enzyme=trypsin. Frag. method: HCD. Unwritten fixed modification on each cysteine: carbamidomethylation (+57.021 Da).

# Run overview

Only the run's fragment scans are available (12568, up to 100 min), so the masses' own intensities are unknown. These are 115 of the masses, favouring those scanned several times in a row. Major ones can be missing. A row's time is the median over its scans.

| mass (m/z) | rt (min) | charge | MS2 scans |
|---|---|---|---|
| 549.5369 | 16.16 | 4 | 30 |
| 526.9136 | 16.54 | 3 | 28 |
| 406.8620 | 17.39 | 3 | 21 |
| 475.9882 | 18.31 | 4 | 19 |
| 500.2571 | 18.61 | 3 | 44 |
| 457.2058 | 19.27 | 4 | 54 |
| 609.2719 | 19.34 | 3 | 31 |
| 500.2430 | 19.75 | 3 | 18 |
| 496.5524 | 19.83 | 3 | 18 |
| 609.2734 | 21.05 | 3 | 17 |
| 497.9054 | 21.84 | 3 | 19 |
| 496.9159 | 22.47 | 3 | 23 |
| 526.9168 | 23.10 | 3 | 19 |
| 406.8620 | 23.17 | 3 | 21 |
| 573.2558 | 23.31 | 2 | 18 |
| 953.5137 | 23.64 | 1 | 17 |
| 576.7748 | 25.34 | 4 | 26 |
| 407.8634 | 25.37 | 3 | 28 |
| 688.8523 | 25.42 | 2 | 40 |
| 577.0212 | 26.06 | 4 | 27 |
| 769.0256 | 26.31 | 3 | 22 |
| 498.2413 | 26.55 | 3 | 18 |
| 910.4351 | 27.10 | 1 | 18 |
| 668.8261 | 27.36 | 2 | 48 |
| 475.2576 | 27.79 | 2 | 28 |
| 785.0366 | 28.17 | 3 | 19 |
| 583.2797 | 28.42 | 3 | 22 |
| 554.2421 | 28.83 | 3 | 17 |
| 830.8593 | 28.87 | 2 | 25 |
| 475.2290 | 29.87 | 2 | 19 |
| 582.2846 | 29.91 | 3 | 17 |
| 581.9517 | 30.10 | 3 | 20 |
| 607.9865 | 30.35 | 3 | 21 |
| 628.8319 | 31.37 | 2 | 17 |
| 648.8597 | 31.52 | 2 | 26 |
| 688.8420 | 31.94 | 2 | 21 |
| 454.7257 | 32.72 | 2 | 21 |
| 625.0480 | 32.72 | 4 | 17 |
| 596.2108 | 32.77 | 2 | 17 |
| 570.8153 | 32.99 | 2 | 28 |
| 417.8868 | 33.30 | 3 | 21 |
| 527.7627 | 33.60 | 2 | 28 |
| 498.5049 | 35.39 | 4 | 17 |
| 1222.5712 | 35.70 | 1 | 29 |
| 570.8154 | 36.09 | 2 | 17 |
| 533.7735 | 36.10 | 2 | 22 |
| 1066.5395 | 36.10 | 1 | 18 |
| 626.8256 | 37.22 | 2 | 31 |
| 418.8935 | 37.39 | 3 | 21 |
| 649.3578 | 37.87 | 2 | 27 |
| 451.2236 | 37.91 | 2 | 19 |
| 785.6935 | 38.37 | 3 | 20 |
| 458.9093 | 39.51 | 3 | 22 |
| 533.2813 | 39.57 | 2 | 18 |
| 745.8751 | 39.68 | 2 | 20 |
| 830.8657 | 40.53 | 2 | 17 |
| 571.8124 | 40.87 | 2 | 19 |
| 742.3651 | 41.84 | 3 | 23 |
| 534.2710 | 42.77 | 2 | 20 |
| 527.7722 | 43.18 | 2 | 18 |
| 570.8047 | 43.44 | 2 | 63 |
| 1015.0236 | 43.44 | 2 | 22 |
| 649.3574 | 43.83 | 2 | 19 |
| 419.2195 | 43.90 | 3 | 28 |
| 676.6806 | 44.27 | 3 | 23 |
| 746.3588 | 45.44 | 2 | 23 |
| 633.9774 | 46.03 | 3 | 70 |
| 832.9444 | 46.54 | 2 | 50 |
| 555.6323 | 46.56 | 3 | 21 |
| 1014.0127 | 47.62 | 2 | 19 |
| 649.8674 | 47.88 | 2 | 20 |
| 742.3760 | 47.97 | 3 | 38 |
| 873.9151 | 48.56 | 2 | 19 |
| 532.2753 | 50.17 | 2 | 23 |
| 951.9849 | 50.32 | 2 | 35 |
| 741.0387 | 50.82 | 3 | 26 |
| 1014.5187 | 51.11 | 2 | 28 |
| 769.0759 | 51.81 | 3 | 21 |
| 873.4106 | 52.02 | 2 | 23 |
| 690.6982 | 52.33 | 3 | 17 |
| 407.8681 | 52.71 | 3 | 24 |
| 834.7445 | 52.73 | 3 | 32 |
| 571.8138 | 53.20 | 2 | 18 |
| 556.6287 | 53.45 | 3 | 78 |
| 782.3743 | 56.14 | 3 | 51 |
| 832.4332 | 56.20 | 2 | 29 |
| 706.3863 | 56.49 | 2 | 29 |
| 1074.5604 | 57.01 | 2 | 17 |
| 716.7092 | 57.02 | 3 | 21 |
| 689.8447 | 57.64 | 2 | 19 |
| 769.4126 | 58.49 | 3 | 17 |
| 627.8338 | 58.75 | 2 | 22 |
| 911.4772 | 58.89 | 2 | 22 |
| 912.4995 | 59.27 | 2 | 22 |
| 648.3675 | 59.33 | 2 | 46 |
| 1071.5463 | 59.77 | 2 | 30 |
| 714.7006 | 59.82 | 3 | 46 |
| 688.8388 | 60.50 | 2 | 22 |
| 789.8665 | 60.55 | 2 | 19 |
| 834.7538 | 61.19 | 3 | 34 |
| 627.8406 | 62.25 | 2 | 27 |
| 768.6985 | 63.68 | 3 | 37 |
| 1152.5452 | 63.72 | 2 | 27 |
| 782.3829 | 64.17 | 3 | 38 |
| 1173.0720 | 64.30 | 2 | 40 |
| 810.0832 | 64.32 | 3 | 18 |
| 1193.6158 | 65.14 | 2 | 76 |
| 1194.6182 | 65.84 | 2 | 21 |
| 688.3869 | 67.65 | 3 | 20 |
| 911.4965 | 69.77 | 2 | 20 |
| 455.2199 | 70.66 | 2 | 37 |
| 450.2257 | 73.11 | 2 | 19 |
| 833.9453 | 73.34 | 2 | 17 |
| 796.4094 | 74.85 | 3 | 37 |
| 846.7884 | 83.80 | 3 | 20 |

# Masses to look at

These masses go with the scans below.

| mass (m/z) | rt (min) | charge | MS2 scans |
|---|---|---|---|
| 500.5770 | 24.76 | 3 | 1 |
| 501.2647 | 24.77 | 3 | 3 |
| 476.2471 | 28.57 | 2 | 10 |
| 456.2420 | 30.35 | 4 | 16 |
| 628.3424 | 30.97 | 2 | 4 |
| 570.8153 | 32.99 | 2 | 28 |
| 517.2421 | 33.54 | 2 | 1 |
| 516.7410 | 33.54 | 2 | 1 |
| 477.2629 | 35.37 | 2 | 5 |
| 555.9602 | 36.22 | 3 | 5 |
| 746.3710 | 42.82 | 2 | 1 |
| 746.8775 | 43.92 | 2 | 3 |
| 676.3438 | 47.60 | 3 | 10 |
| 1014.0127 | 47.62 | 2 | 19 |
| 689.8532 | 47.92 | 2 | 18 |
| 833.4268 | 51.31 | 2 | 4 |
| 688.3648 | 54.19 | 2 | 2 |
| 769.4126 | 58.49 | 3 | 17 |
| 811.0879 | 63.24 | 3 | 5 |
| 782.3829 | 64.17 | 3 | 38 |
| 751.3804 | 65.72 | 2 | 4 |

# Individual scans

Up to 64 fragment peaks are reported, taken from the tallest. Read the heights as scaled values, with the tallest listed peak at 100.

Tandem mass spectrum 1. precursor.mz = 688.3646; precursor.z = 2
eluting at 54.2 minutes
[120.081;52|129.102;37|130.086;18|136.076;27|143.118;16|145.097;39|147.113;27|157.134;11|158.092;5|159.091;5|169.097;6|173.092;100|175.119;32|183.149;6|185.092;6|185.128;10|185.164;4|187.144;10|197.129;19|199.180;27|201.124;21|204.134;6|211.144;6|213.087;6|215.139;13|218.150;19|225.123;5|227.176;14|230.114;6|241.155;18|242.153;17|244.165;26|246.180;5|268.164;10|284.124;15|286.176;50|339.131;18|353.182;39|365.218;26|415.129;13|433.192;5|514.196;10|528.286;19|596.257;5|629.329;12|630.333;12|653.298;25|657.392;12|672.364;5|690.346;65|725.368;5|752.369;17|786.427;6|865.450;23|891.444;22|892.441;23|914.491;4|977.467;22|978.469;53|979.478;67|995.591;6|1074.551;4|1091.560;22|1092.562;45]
Matches:
  TAILSGGFTYFAK 99%
Identified fragments: {"y1": 147.11, "y2": 218.15, "y3": 365.22, "y4": 528.29, "y5": 629.33, "y9": 977.47, "b2": 173.09, "b3": 286.18, "y1-H2O": 129.10, "y1-NH3": 130.09, "y2-NH3": 201.12, "b3-H2O": 268.16, "a2": 145.10, "F immonium": 120.08, "Y immonium": 136.08}

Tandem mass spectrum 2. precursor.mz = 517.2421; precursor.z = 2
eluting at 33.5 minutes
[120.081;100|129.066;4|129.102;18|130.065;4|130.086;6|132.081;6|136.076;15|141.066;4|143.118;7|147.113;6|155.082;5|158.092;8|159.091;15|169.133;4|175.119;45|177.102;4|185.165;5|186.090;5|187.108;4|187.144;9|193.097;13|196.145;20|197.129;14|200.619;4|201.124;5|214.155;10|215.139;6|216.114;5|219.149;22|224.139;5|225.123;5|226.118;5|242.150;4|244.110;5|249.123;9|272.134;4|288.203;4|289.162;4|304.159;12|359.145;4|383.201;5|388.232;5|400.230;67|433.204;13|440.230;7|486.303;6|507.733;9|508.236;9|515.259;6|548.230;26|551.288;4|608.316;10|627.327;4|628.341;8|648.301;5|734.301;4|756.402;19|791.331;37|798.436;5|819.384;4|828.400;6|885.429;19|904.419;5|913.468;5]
Matches:
  QLGWDEER picked at isotope +1 99%
Identified fragments: {"y1": 175.12, "y2": 304.16, "y3": 433.20, "y4": 548.23, "y6": 791.33, "y7": 904.42, "b2": 242.15, "y1-NH3": 158.09, "y5-NH3^2+": 359.15, "b2-H2O": 224.14, "b2-NH3": 225.12, "a2": 214.16, "parent-H2O^2+": 507.73, "W immonium": 159.09, "parent-H2O^2+ iso1": 508.24}

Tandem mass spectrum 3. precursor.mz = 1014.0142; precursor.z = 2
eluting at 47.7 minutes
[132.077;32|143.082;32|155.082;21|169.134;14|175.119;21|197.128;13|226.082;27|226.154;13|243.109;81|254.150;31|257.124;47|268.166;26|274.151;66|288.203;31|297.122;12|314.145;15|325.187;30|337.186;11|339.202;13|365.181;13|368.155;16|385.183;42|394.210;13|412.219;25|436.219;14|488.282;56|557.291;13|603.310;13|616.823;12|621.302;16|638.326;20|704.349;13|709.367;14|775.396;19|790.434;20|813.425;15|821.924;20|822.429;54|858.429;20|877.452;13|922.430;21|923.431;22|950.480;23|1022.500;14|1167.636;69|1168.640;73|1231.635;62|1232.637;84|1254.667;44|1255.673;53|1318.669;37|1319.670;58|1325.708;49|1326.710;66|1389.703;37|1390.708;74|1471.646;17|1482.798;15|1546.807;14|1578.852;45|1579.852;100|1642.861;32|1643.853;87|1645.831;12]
Matches: no reliable match

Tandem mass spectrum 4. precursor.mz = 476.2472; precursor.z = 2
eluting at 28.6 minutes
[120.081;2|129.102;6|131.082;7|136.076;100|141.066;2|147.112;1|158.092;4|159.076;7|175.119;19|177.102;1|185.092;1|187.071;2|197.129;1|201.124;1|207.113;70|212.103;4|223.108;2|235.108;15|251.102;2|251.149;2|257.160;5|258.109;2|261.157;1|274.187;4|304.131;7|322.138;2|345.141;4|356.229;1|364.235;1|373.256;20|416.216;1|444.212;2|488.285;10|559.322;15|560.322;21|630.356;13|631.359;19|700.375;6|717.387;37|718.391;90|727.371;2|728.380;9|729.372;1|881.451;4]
Matches:
  AYSAADVVR 99%
Identified fragments: {"y1": 175.12, "y2": 274.19, "y3": 373.26, "y4": 488.29, "y5": 559.32, "y6": 630.36, "y7": 717.39, "b2": 235.11, "b3": 322.14, "y1-NH3": 158.09, "y2-NH3": 257.16, "y3-NH3": 356.23, "b3-H2O": 304.13, "a2": 207.11, "internal SA-CO": 131.08, "internal SA-H2O": 141.07, "internal SA": 159.08, "internal AD": 187.07, "internal YS-CO": 223.11, "internal YS": 251.10, "internal AAD": 258.11, "internal SAAD": 345.14, "Y immonium": 136.08}

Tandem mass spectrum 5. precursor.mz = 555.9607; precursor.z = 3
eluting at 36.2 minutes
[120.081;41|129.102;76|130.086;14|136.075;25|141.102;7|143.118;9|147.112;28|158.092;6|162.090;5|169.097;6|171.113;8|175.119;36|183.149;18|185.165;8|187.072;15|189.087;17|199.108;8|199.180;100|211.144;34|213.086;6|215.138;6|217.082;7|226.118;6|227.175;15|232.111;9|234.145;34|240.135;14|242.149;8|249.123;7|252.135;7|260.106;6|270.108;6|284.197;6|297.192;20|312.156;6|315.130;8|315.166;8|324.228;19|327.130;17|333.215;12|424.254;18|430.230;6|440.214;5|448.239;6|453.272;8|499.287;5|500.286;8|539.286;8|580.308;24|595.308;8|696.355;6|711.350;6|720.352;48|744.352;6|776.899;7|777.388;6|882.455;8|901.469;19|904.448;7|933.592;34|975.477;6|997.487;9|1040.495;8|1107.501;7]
Matches:
  IIGAGEKDSVTFDVSK 99%
Identified fragments: {"y1": 147.11, "y2": 234.15, "y3": 333.22, "y4": 448.24, "y5": 595.31, "y6": 696.36, "y8": 882.46, "y9": 997.49, "y14^2+": 720.35, "y15^2+": 776.90, "b2": 227.18, "b3": 284.20, "y1-H2O": 129.10, "y1-NH3": 130.09, "y4-H2O": 430.23, "y14-H2O^2+": 711.35, "a2": 199.18, "internal IGA": 242.15, "internal GAGE": 315.13, "internal GEK": 315.17, "F immonium": 120.08}

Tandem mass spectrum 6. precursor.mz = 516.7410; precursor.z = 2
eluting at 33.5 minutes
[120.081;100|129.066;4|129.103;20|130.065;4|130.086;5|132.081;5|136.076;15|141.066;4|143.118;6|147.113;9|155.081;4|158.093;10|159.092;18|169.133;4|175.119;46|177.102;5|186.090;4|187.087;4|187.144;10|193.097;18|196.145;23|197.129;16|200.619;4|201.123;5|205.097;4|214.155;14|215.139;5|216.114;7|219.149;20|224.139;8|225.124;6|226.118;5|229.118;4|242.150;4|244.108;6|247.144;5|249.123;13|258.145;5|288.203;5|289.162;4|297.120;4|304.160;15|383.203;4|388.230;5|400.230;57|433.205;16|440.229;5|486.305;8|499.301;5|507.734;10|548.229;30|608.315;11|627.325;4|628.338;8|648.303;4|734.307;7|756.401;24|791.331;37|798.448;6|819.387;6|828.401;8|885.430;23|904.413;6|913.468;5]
Matches:
  QLGWDEER 99%
Identified fragments: {"y1": 175.12, "y2": 304.16, "y3": 433.21, "y4": 548.23, "y5": 734.31, "y6": 791.33, "y7": 904.41, "b2": 242.15, "y1-NH3": 158.09, "b2-H2O": 224.14, "b2-NH3": 225.12, "a2": 214.16, "parent-H2O^2+": 507.73, "W immonium": 159.09}

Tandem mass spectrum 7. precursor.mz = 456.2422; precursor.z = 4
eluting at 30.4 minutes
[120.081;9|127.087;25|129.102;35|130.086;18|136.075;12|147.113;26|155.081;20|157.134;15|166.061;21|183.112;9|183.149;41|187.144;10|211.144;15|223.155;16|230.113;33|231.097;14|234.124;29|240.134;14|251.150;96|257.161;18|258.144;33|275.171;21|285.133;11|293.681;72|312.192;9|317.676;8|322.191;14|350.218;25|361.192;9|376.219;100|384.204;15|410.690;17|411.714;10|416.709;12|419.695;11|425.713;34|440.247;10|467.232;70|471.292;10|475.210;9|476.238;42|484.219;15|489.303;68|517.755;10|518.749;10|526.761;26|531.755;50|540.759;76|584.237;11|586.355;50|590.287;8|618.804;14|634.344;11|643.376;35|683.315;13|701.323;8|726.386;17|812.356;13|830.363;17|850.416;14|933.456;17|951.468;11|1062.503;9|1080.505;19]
Matches:
  LHVFHSETEVGPITQK 99%
Identified fragments: {"y1": 147.11, "y2": 275.17, "y3": 376.22, "y4": 489.30, "y5": 586.36, "y5^2+": 293.68, "y6": 643.38, "y6^2+": 322.19, "b2": 251.15, "b3": 350.22, "b5": 634.34, "b5^2+": 317.68, "b6^2+": 361.19, "b7": 850.42, "b7^2+": 425.71, "b8": 951.47, "b8^2+": 476.24, "b9": 1080.51, "b9^2+": 540.76, "b10^2+": 590.29, "b11^2+": 618.80, "y1-H2O": 129.10, "y1-NH3": 130.09, "y2-H2O": 257.16, "y2-NH3": 258.14, "y4-H2O": 471.29, "b7-H2O^2+": 416.71, "b8-H2O": 933.46, "b8-H2O^2+": 467.23, "b9-H2O": 1062.50, "b9-H2O^2+": 531.76, "a2": 223.16, "internal GP-CO": 127.09, "internal GP": 155.08, "internal PI-CO": 183.15, "internal PI": 211.14, "internal TQ": 230.11, "internal ET": 231.10, "internal FH": 285.13, "internal PIT": 312.19, "internal HVF": 384.20, "internal PITQ": 440.25, "F immonium": 120.08}

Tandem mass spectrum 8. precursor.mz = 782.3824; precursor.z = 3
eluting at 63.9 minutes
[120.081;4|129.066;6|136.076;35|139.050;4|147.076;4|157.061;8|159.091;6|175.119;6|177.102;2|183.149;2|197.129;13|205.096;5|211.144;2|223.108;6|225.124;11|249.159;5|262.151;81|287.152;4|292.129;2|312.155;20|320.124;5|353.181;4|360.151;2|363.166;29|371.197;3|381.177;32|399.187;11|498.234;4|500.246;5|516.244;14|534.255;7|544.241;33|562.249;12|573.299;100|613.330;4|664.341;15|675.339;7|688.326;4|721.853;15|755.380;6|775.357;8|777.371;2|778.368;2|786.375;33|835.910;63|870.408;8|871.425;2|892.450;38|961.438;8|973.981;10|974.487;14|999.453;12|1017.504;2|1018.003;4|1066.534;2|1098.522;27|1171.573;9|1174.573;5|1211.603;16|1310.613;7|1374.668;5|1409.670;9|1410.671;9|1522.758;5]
Matches:
  [-17.0265]-QISSYIVEDRPIWSDPVDSR 99%
Identified fragments: {"y1": 175.12, "y2": 262.15, "y5": 573.30, "y5^2+": 287.15, "y6": 688.33, "y7": 775.36, "y8": 961.44, "y10": 1171.57, "y11^2+": 664.34, "y12^2+": 721.85, "y13^2+": 786.38, "y14^2+": 835.91, "y15^2+": 892.45, "y16^2+": 973.98, "y17^2+": 1017.50, "b2": 225.12, "b3": 312.16, "b4": 399.19, "b5": 562.25, "b6": 675.34, "b10": 1174.57, "y3-NH3": 360.15, "b4-H2O": 381.18, "b5-H2O": 544.24, "a2": 197.13, "a5": 534.26, "internal PI-CO": 183.15, "internal PI": 211.14, "internal EDRP": 498.23, "internal VEDR": 500.25, "Y immonium": 136.08, "W immonium": 159.09, "y16^2+ iso1": 974.49, "y17^2+ iso1": 1018.00}

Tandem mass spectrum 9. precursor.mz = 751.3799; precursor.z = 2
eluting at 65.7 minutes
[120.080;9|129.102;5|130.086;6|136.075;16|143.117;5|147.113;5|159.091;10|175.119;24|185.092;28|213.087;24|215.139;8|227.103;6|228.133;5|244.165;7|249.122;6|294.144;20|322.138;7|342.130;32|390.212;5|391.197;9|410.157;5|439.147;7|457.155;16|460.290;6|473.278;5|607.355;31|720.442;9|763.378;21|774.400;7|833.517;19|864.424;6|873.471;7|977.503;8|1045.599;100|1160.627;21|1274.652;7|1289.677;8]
Matches:
  DPEDPDLIFTALR 99%
Identified fragments: {"y1": 175.12, "y4": 460.29, "y5": 607.36, "y6": 720.44, "y7": 833.52, "y9": 1045.60, "y10": 1160.63, "y11": 1289.68, "b2": 213.09, "b3": 342.13, "b4": 457.16, "b4-H2O": 439.15, "a2": 185.09, "internal PE": 227.10, "internal FT": 249.12, "F immonium": 120.08}

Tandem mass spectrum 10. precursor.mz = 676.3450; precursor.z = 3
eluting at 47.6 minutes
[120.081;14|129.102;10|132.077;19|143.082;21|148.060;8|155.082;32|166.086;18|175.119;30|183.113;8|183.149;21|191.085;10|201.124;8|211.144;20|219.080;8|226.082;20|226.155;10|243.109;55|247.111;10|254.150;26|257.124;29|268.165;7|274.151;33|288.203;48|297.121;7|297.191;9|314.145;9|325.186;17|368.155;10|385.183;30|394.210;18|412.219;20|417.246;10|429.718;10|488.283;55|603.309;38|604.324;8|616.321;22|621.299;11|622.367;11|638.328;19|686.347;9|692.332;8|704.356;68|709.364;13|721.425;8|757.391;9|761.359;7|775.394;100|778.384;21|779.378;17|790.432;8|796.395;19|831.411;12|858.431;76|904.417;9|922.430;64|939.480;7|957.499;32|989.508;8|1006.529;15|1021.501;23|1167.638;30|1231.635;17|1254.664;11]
Matches: unknown

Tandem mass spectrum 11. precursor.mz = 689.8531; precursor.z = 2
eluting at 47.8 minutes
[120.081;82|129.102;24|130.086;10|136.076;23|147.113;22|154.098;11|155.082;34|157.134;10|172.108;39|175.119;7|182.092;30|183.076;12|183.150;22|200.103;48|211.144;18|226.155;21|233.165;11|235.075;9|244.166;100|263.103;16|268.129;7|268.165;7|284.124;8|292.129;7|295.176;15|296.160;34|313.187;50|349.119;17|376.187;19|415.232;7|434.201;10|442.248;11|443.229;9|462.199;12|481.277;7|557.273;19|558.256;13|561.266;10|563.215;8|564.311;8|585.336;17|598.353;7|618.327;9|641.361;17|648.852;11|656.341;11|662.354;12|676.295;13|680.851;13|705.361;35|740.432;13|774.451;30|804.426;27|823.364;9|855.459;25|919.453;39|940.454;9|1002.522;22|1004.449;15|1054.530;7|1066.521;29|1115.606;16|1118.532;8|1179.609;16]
Matches:
  QALFDVSM[+15.9949]NIPK 99%
Identified fragments: {"y1": 147.11, "y2": 244.17, "y5": 618.33, "y6": 705.36, "y7": 804.43, "y8": 919.45, "y9": 1066.52, "y10": 1179.61, "b2": 200.10, "b3": 313.19, "y1-H2O": 129.10, "y1-NH3": 130.09, "y2-H2O": 226.16, "y6-CH4SO": 641.36, "y7-CH4SO": 740.43, "y8-CH4SO": 855.46, "y9-CH4SO": 1002.52, "y10-CH4SO": 1115.61, "b2-H2O": 182.09, "b2-NH3": 183.08, "b3-H2O": 295.18, "b3-NH3": 296.16, "b4-H2O": 442.25, "b4-NH3": 443.23, "b5-H2O": 557.27, "b5-NH3": 558.26, "b6-H2O": 656.34, "b9-H2O": 1004.45, "a2": 172.11, "parent-H2O^2+": 680.85, "internal IP-CO": 183.15, "internal IP": 211.14, "internal SM[+15.9949]": 235.08, "internal FD": 263.10, "internal SM[+15.9949]N": 349.12, "internal LFD": 376.19, "internal SM[+15.9949]NI": 462.20, "F immonium": 120.08}

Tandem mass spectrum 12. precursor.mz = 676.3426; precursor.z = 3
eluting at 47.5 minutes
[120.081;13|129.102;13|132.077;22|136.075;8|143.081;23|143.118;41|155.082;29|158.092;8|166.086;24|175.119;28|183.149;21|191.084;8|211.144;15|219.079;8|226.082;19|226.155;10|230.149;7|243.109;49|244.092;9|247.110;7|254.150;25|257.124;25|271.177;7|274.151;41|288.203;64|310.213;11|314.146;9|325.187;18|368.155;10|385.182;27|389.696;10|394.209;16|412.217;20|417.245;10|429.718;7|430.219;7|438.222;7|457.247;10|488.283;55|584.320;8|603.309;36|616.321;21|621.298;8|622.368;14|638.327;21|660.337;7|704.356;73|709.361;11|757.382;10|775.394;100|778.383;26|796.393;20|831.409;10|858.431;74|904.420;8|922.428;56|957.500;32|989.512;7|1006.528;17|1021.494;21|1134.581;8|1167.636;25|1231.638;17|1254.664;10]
Matches: unidentified

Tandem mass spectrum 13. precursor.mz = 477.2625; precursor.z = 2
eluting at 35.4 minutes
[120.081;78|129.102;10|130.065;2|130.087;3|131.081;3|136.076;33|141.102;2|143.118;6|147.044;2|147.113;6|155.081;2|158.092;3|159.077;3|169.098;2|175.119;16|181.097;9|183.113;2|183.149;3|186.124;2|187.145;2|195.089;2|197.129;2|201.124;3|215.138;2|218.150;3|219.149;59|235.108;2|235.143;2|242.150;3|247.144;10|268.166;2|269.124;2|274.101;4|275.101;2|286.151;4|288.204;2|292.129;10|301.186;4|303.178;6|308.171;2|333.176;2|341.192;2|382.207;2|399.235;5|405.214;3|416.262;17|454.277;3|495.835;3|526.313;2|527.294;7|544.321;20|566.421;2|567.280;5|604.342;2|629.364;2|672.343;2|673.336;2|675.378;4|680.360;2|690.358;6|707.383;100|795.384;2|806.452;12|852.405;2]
Matches:
  FVYQLQR 99%
Identified fragments: {"y1": 175.12, "y2": 303.18, "y3": 416.26, "y4": 544.32, "y5": 707.38, "y6": 806.45, "b2": 247.14, "y1-NH3": 158.09, "y2-NH3": 286.15, "y3-NH3": 399.24, "y4-H2O": 526.31, "y4-NH3": 527.29, "y5-NH3": 690.36, "a2": 219.15, "internal QL": 242.15, "internal YQ": 292.13, "internal YQL": 405.21, "F immonium": 120.08, "Y immonium": 136.08}

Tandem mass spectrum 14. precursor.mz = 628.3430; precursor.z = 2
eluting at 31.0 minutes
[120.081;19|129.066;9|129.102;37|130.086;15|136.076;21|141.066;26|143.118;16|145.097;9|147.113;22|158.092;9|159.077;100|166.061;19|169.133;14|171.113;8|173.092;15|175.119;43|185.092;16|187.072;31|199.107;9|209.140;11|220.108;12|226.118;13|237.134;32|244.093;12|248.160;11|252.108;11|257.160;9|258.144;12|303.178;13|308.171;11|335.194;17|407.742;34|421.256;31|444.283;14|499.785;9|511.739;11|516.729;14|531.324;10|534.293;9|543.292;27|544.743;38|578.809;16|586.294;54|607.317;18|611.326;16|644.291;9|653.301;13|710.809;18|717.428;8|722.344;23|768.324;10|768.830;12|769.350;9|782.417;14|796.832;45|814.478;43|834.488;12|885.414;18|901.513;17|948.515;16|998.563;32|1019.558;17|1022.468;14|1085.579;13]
Matches: no confident match

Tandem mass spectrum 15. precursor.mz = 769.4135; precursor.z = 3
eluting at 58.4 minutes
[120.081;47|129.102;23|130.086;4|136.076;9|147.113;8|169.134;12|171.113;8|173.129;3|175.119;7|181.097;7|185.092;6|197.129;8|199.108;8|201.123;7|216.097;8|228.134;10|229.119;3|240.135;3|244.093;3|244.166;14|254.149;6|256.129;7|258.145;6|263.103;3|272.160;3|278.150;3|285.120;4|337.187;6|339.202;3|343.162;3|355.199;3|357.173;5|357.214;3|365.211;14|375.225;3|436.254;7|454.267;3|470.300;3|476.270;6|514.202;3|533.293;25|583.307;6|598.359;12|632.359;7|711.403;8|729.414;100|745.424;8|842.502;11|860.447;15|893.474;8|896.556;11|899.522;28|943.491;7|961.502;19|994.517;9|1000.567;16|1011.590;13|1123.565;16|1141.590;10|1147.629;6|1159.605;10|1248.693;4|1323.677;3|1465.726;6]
Matches:
  KIDIGAFDTPTFTGLPVGVVEK picked at isotope +2 90%
Identified fragments: {"y1": 147.11, "y3": 375.23, "b3": 357.21, "b4": 470.30, "b6": 598.36, "b7": 745.42, "b8": 860.45, "b9": 961.50, "b11": 1159.61, "y1-H2O": 129.10, "y1-NH3": 130.09, "y2-H2O": 258.15, "b3-H2O": 339.20, "b9-H2O": 943.49, "b11-H2O": 1141.59, "internal PVG": 254.15, "internal TGL": 272.16, "F immonium": 120.08}

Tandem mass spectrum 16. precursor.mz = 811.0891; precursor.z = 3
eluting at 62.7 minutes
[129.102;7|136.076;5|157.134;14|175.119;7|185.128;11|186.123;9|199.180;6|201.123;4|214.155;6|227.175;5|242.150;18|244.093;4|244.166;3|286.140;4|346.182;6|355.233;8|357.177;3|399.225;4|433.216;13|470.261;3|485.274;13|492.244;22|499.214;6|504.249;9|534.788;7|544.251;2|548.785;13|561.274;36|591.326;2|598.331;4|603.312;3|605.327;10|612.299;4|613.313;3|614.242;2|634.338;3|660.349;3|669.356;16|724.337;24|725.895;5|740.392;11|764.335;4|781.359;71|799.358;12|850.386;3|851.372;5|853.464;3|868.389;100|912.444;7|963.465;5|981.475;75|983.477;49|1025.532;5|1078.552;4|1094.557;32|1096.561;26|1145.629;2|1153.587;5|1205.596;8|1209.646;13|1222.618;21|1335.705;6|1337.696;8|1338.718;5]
Matches:
  ALGKDPSAAGDILQILSGYGASGNR 99%
Identified fragments: {"y1": 175.12, "y3": 346.18, "y4": 433.22, "y5": 504.25, "y6": 561.27, "y7": 724.34, "y8": 781.36, "y9": 868.39, "y10": 981.48, "y11": 1094.56, "y12": 1222.62, "y13": 1335.71, "b2": 185.13, "b3": 242.15, "b5": 485.27, "b7": 669.36, "b8": 740.39, "b11": 983.48, "b11^2+": 492.24, "b12": 1096.56, "b12^2+": 548.79, "b13": 1209.65, "b13^2+": 605.33, "b14": 1337.70, "b15^2+": 725.90, "y6-NH3": 544.25, "y8-NH3": 764.34, "y9-H2O": 850.39, "y9-NH3": 851.37, "y10-H2O": 963.47, "y12-NH3": 1205.60, "b12-H2O": 1078.55, "b14-H2O^2+": 660.35, "a2": 157.13, "a3": 214.16, "internal GK": 186.12, "internal IL-CO": 199.18, "internal LS": 201.12, "internal IL": 227.18, "internal AGD": 244.09, "internal GDI": 286.14, "internal ILQ": 355.23, "internal AGDI": 357.18, "internal GDIL": 399.23, "internal DILQ": 470.26, "internal PSAAGD": 499.21, "Y immonium": 136.08}

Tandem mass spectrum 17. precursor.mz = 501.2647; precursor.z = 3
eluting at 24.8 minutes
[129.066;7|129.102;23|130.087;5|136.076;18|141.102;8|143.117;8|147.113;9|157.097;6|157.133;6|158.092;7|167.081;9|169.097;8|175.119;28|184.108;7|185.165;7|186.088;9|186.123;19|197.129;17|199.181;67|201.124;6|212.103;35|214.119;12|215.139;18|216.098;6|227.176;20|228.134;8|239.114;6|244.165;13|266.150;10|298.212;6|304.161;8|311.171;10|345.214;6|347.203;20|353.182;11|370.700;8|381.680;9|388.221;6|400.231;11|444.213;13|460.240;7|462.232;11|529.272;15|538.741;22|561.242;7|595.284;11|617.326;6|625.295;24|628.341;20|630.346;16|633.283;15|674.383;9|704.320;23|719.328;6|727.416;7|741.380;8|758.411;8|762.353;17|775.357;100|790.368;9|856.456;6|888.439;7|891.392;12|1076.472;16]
Matches: not identified

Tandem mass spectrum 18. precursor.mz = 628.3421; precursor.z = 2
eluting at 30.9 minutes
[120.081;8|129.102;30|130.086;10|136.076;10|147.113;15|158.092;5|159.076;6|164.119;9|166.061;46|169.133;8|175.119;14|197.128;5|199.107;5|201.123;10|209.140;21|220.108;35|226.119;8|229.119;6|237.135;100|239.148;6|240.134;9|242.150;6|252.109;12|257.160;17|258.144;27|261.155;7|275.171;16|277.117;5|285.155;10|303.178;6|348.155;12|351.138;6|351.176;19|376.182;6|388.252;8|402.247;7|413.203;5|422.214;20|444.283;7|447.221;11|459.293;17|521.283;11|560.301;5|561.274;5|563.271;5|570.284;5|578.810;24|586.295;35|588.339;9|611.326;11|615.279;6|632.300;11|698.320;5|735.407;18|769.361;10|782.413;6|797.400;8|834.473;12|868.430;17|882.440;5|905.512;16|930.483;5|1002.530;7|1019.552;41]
Matches: no confident match

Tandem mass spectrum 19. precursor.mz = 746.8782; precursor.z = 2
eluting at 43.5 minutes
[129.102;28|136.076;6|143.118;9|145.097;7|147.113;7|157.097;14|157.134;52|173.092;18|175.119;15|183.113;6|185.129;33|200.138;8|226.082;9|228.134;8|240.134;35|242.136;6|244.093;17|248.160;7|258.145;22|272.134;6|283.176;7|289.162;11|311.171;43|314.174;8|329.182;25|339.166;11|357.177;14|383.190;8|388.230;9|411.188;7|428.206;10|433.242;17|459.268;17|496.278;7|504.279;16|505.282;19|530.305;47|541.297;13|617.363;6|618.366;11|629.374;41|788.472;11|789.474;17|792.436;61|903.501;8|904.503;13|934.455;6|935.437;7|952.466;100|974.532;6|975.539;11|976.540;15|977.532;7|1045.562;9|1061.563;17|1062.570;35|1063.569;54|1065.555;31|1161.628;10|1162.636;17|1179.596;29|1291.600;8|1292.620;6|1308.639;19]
Matches:
  AIENLCYVAAVNR 99%
Identified fragments: {"y1": 175.12, "y2": 289.16, "y3": 388.23, "y4": 459.27, "y5": 530.31, "y6": 629.37, "y7": 792.44, "y8": 952.47, "y9": 1065.56, "y10": 1179.60, "y11": 1308.64, "b2": 185.13, "b3": 314.17, "b5": 541.30, "y2-NH3": 272.13, "y8-NH3": 935.44, "y11-NH3": 1291.60, "b4-NH3": 411.19, "a2": 157.13, "internal NL-CO": 200.14, "internal EN-H2O": 226.08, "internal NL": 228.13, "internal EN": 244.09, "internal IEN-H2O": 339.17, "internal IEN": 357.18, "Y immonium": 136.08}

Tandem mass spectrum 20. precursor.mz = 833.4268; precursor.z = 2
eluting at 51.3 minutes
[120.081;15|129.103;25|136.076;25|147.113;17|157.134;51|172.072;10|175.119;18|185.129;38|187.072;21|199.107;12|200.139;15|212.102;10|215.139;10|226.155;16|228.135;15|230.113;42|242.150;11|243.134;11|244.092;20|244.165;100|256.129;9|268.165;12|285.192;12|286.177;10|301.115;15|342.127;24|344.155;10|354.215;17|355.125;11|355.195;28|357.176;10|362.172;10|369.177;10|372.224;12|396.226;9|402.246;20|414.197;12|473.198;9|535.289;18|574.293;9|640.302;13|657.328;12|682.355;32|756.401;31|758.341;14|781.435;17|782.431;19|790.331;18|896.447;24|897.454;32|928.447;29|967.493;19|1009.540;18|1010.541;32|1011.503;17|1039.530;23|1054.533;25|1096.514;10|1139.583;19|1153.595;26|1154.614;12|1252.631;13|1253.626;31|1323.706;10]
Matches:
  ALTQNELDVFYQPK 99%
Identified fragments: {"y1": 147.11, "y2": 244.17, "y3": 372.22, "y4": 535.29, "y5": 682.36, "y6": 781.44, "y7": 896.45, "y8": 1009.54, "y10": 1252.63, "b2": 185.13, "b3": 286.18, "b6": 657.33, "y1-H2O": 129.10, "y2-H2O": 226.16, "y3-H2O": 354.22, "y3-NH3": 355.20, "b3-H2O": 268.17, "b4-H2O": 396.23, "b6-NH3": 640.30, "a2": 157.13, "internal TQN": 344.16, "internal NEL": 357.18, "internal DVF": 362.17, "internal TQNE": 473.20, "F immonium": 120.08, "Y immonium": 136.08}

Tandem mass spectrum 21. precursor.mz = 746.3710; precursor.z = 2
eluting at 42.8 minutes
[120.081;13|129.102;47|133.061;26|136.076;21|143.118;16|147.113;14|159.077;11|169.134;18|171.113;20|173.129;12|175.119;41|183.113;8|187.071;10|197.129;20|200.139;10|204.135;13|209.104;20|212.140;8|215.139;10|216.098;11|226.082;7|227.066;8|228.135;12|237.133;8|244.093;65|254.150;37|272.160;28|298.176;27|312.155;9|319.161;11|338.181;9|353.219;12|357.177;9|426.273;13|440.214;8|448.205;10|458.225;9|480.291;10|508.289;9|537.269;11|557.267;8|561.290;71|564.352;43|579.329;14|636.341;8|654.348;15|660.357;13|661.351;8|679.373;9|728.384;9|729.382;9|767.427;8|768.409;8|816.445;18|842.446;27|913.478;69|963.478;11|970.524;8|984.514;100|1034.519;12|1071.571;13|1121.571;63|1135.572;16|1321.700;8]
Matches:
  DQLTAM[+15.9949]GVVLEDGK 85%
  DQITAM[+15.9949]GVVLEDGK 15%
Leucine and isoleucine cannot be told apart here.
Identified fragments for the first candidate: {"y1": 147.11, "y2": 204.14, "y3": 319.16, "y4": 448.21, "y5": 561.29, "y6": 660.36, "y8": 816.45, "y9": 963.48, "y10": 1034.52, "y11": 1135.57, "b2": 244.09, "b3": 357.18, "b4": 458.23, "y1-H2O": 129.10, "y10-CH4SO": 970.52, "y11-CH4SO": 1071.57, "b2-H2O": 226.08, "b2-NH3": 227.07, "b4-H2O": 440.21, "a2": 216.10}
Probable second peptide in the scan: VATVHAAYDYLLR, charge 2, m/z 746.40; its peaks: b2 171.11, y1 175.12, b3 272.16, b5 508.29, y4 564.35, b6 579.33, y5 679.37, y6 842.45, y7 913.48, y8 984.51, y9 1121.57

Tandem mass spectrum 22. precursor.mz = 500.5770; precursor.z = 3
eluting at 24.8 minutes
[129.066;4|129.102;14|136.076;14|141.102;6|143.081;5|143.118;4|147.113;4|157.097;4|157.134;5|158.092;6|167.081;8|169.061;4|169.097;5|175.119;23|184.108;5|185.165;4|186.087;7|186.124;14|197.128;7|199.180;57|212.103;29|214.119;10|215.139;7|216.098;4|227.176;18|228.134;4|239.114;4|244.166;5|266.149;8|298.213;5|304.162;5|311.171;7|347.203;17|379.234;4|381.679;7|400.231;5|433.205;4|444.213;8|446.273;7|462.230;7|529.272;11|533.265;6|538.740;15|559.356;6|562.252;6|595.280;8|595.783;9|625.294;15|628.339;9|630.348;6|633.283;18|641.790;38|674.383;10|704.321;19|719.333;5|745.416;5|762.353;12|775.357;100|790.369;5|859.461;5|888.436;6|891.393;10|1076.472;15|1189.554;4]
Matches:
  PNVIGQEHYDTAR 99%
Identified fragments: {"y1": 175.12, "y3": 347.20, "y4": 462.23, "y5": 625.29, "y6": 762.35, "y6^2+": 381.68, "y7": 891.39, "y9": 1076.47, "y9^2+": 538.74, "y10": 1189.55, "y10^2+": 595.28, "b2": 212.10, "b3": 311.17, "y1-NH3": 158.09, "a2": 184.11, "Y immonium": 136.08, "y10^2+ iso1": 595.78}

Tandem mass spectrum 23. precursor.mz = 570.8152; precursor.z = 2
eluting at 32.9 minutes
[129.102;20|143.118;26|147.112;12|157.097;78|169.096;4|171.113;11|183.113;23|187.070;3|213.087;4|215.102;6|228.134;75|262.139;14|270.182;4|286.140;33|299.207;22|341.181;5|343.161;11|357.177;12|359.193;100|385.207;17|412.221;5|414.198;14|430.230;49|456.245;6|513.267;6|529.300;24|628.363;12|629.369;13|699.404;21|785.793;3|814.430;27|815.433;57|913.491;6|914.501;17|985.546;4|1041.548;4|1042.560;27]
Matches:
  VGAVDAVVAPDK 99%
Identified fragments: {"y1": 147.11, "y2": 262.14, "y3": 359.19, "y4": 430.23, "y5": 529.30, "y6": 628.36, "y7": 699.40, "y8": 814.43, "y9": 913.49, "y11": 1041.55, "b2": 157.10, "b3": 228.13, "b6": 513.27, "y3-H2O": 341.18, "y4-H2O": 412.22, "a2": 129.10, "internal AV-CO": 143.12, "internal AP": 169.10, "internal AV": 171.11, "internal DA": 187.07, "internal PD": 213.09, "internal VD": 215.10, "internal AVV": 270.18, "internal AVD": 286.14, "internal GAVD": 343.16, "internal AVDA": 357.18, "internal VDAV": 385.21}

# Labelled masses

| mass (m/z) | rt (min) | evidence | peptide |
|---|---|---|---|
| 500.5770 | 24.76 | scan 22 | PNVIGQEHYDTAR |
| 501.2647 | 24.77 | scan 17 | unknown |
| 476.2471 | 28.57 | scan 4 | AYSAADVVR |
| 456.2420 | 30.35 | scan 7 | LHVFHSETEVGPITQK |
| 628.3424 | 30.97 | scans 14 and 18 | unknown |
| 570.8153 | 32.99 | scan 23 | VGAVDAVVAPDK |
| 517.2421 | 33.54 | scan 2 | QLGWDEER picked at isotope +1 |
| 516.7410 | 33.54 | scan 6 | QLGWDEER |
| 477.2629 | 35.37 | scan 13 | FVYQLQR |
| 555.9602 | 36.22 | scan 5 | IIGAGEKDSVTFDVSK |
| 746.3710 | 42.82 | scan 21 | DQLTAM[+15.9949]GVVLEDGK |
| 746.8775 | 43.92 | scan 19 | AIENLCYVAAVNR |
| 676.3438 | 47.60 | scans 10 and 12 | unknown |
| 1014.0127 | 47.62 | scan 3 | unknown |
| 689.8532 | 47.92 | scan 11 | QALFDVSM[+15.9949]NIPK |
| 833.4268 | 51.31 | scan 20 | ALTQNELDVFYQPK |
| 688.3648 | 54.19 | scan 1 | TAILSGGFTYFAK |
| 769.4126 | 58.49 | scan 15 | KIDIGAFDTPTFTGLPVGVVEK picked at isotope +2 |
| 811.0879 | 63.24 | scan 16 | ALGKDPSAAGDILQILSGYGASGNR |
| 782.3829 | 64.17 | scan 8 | [-17.0265]-QISSYIVEDRPIWSDPVDSR |
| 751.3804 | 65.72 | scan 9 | DPEDPDLIFTALR |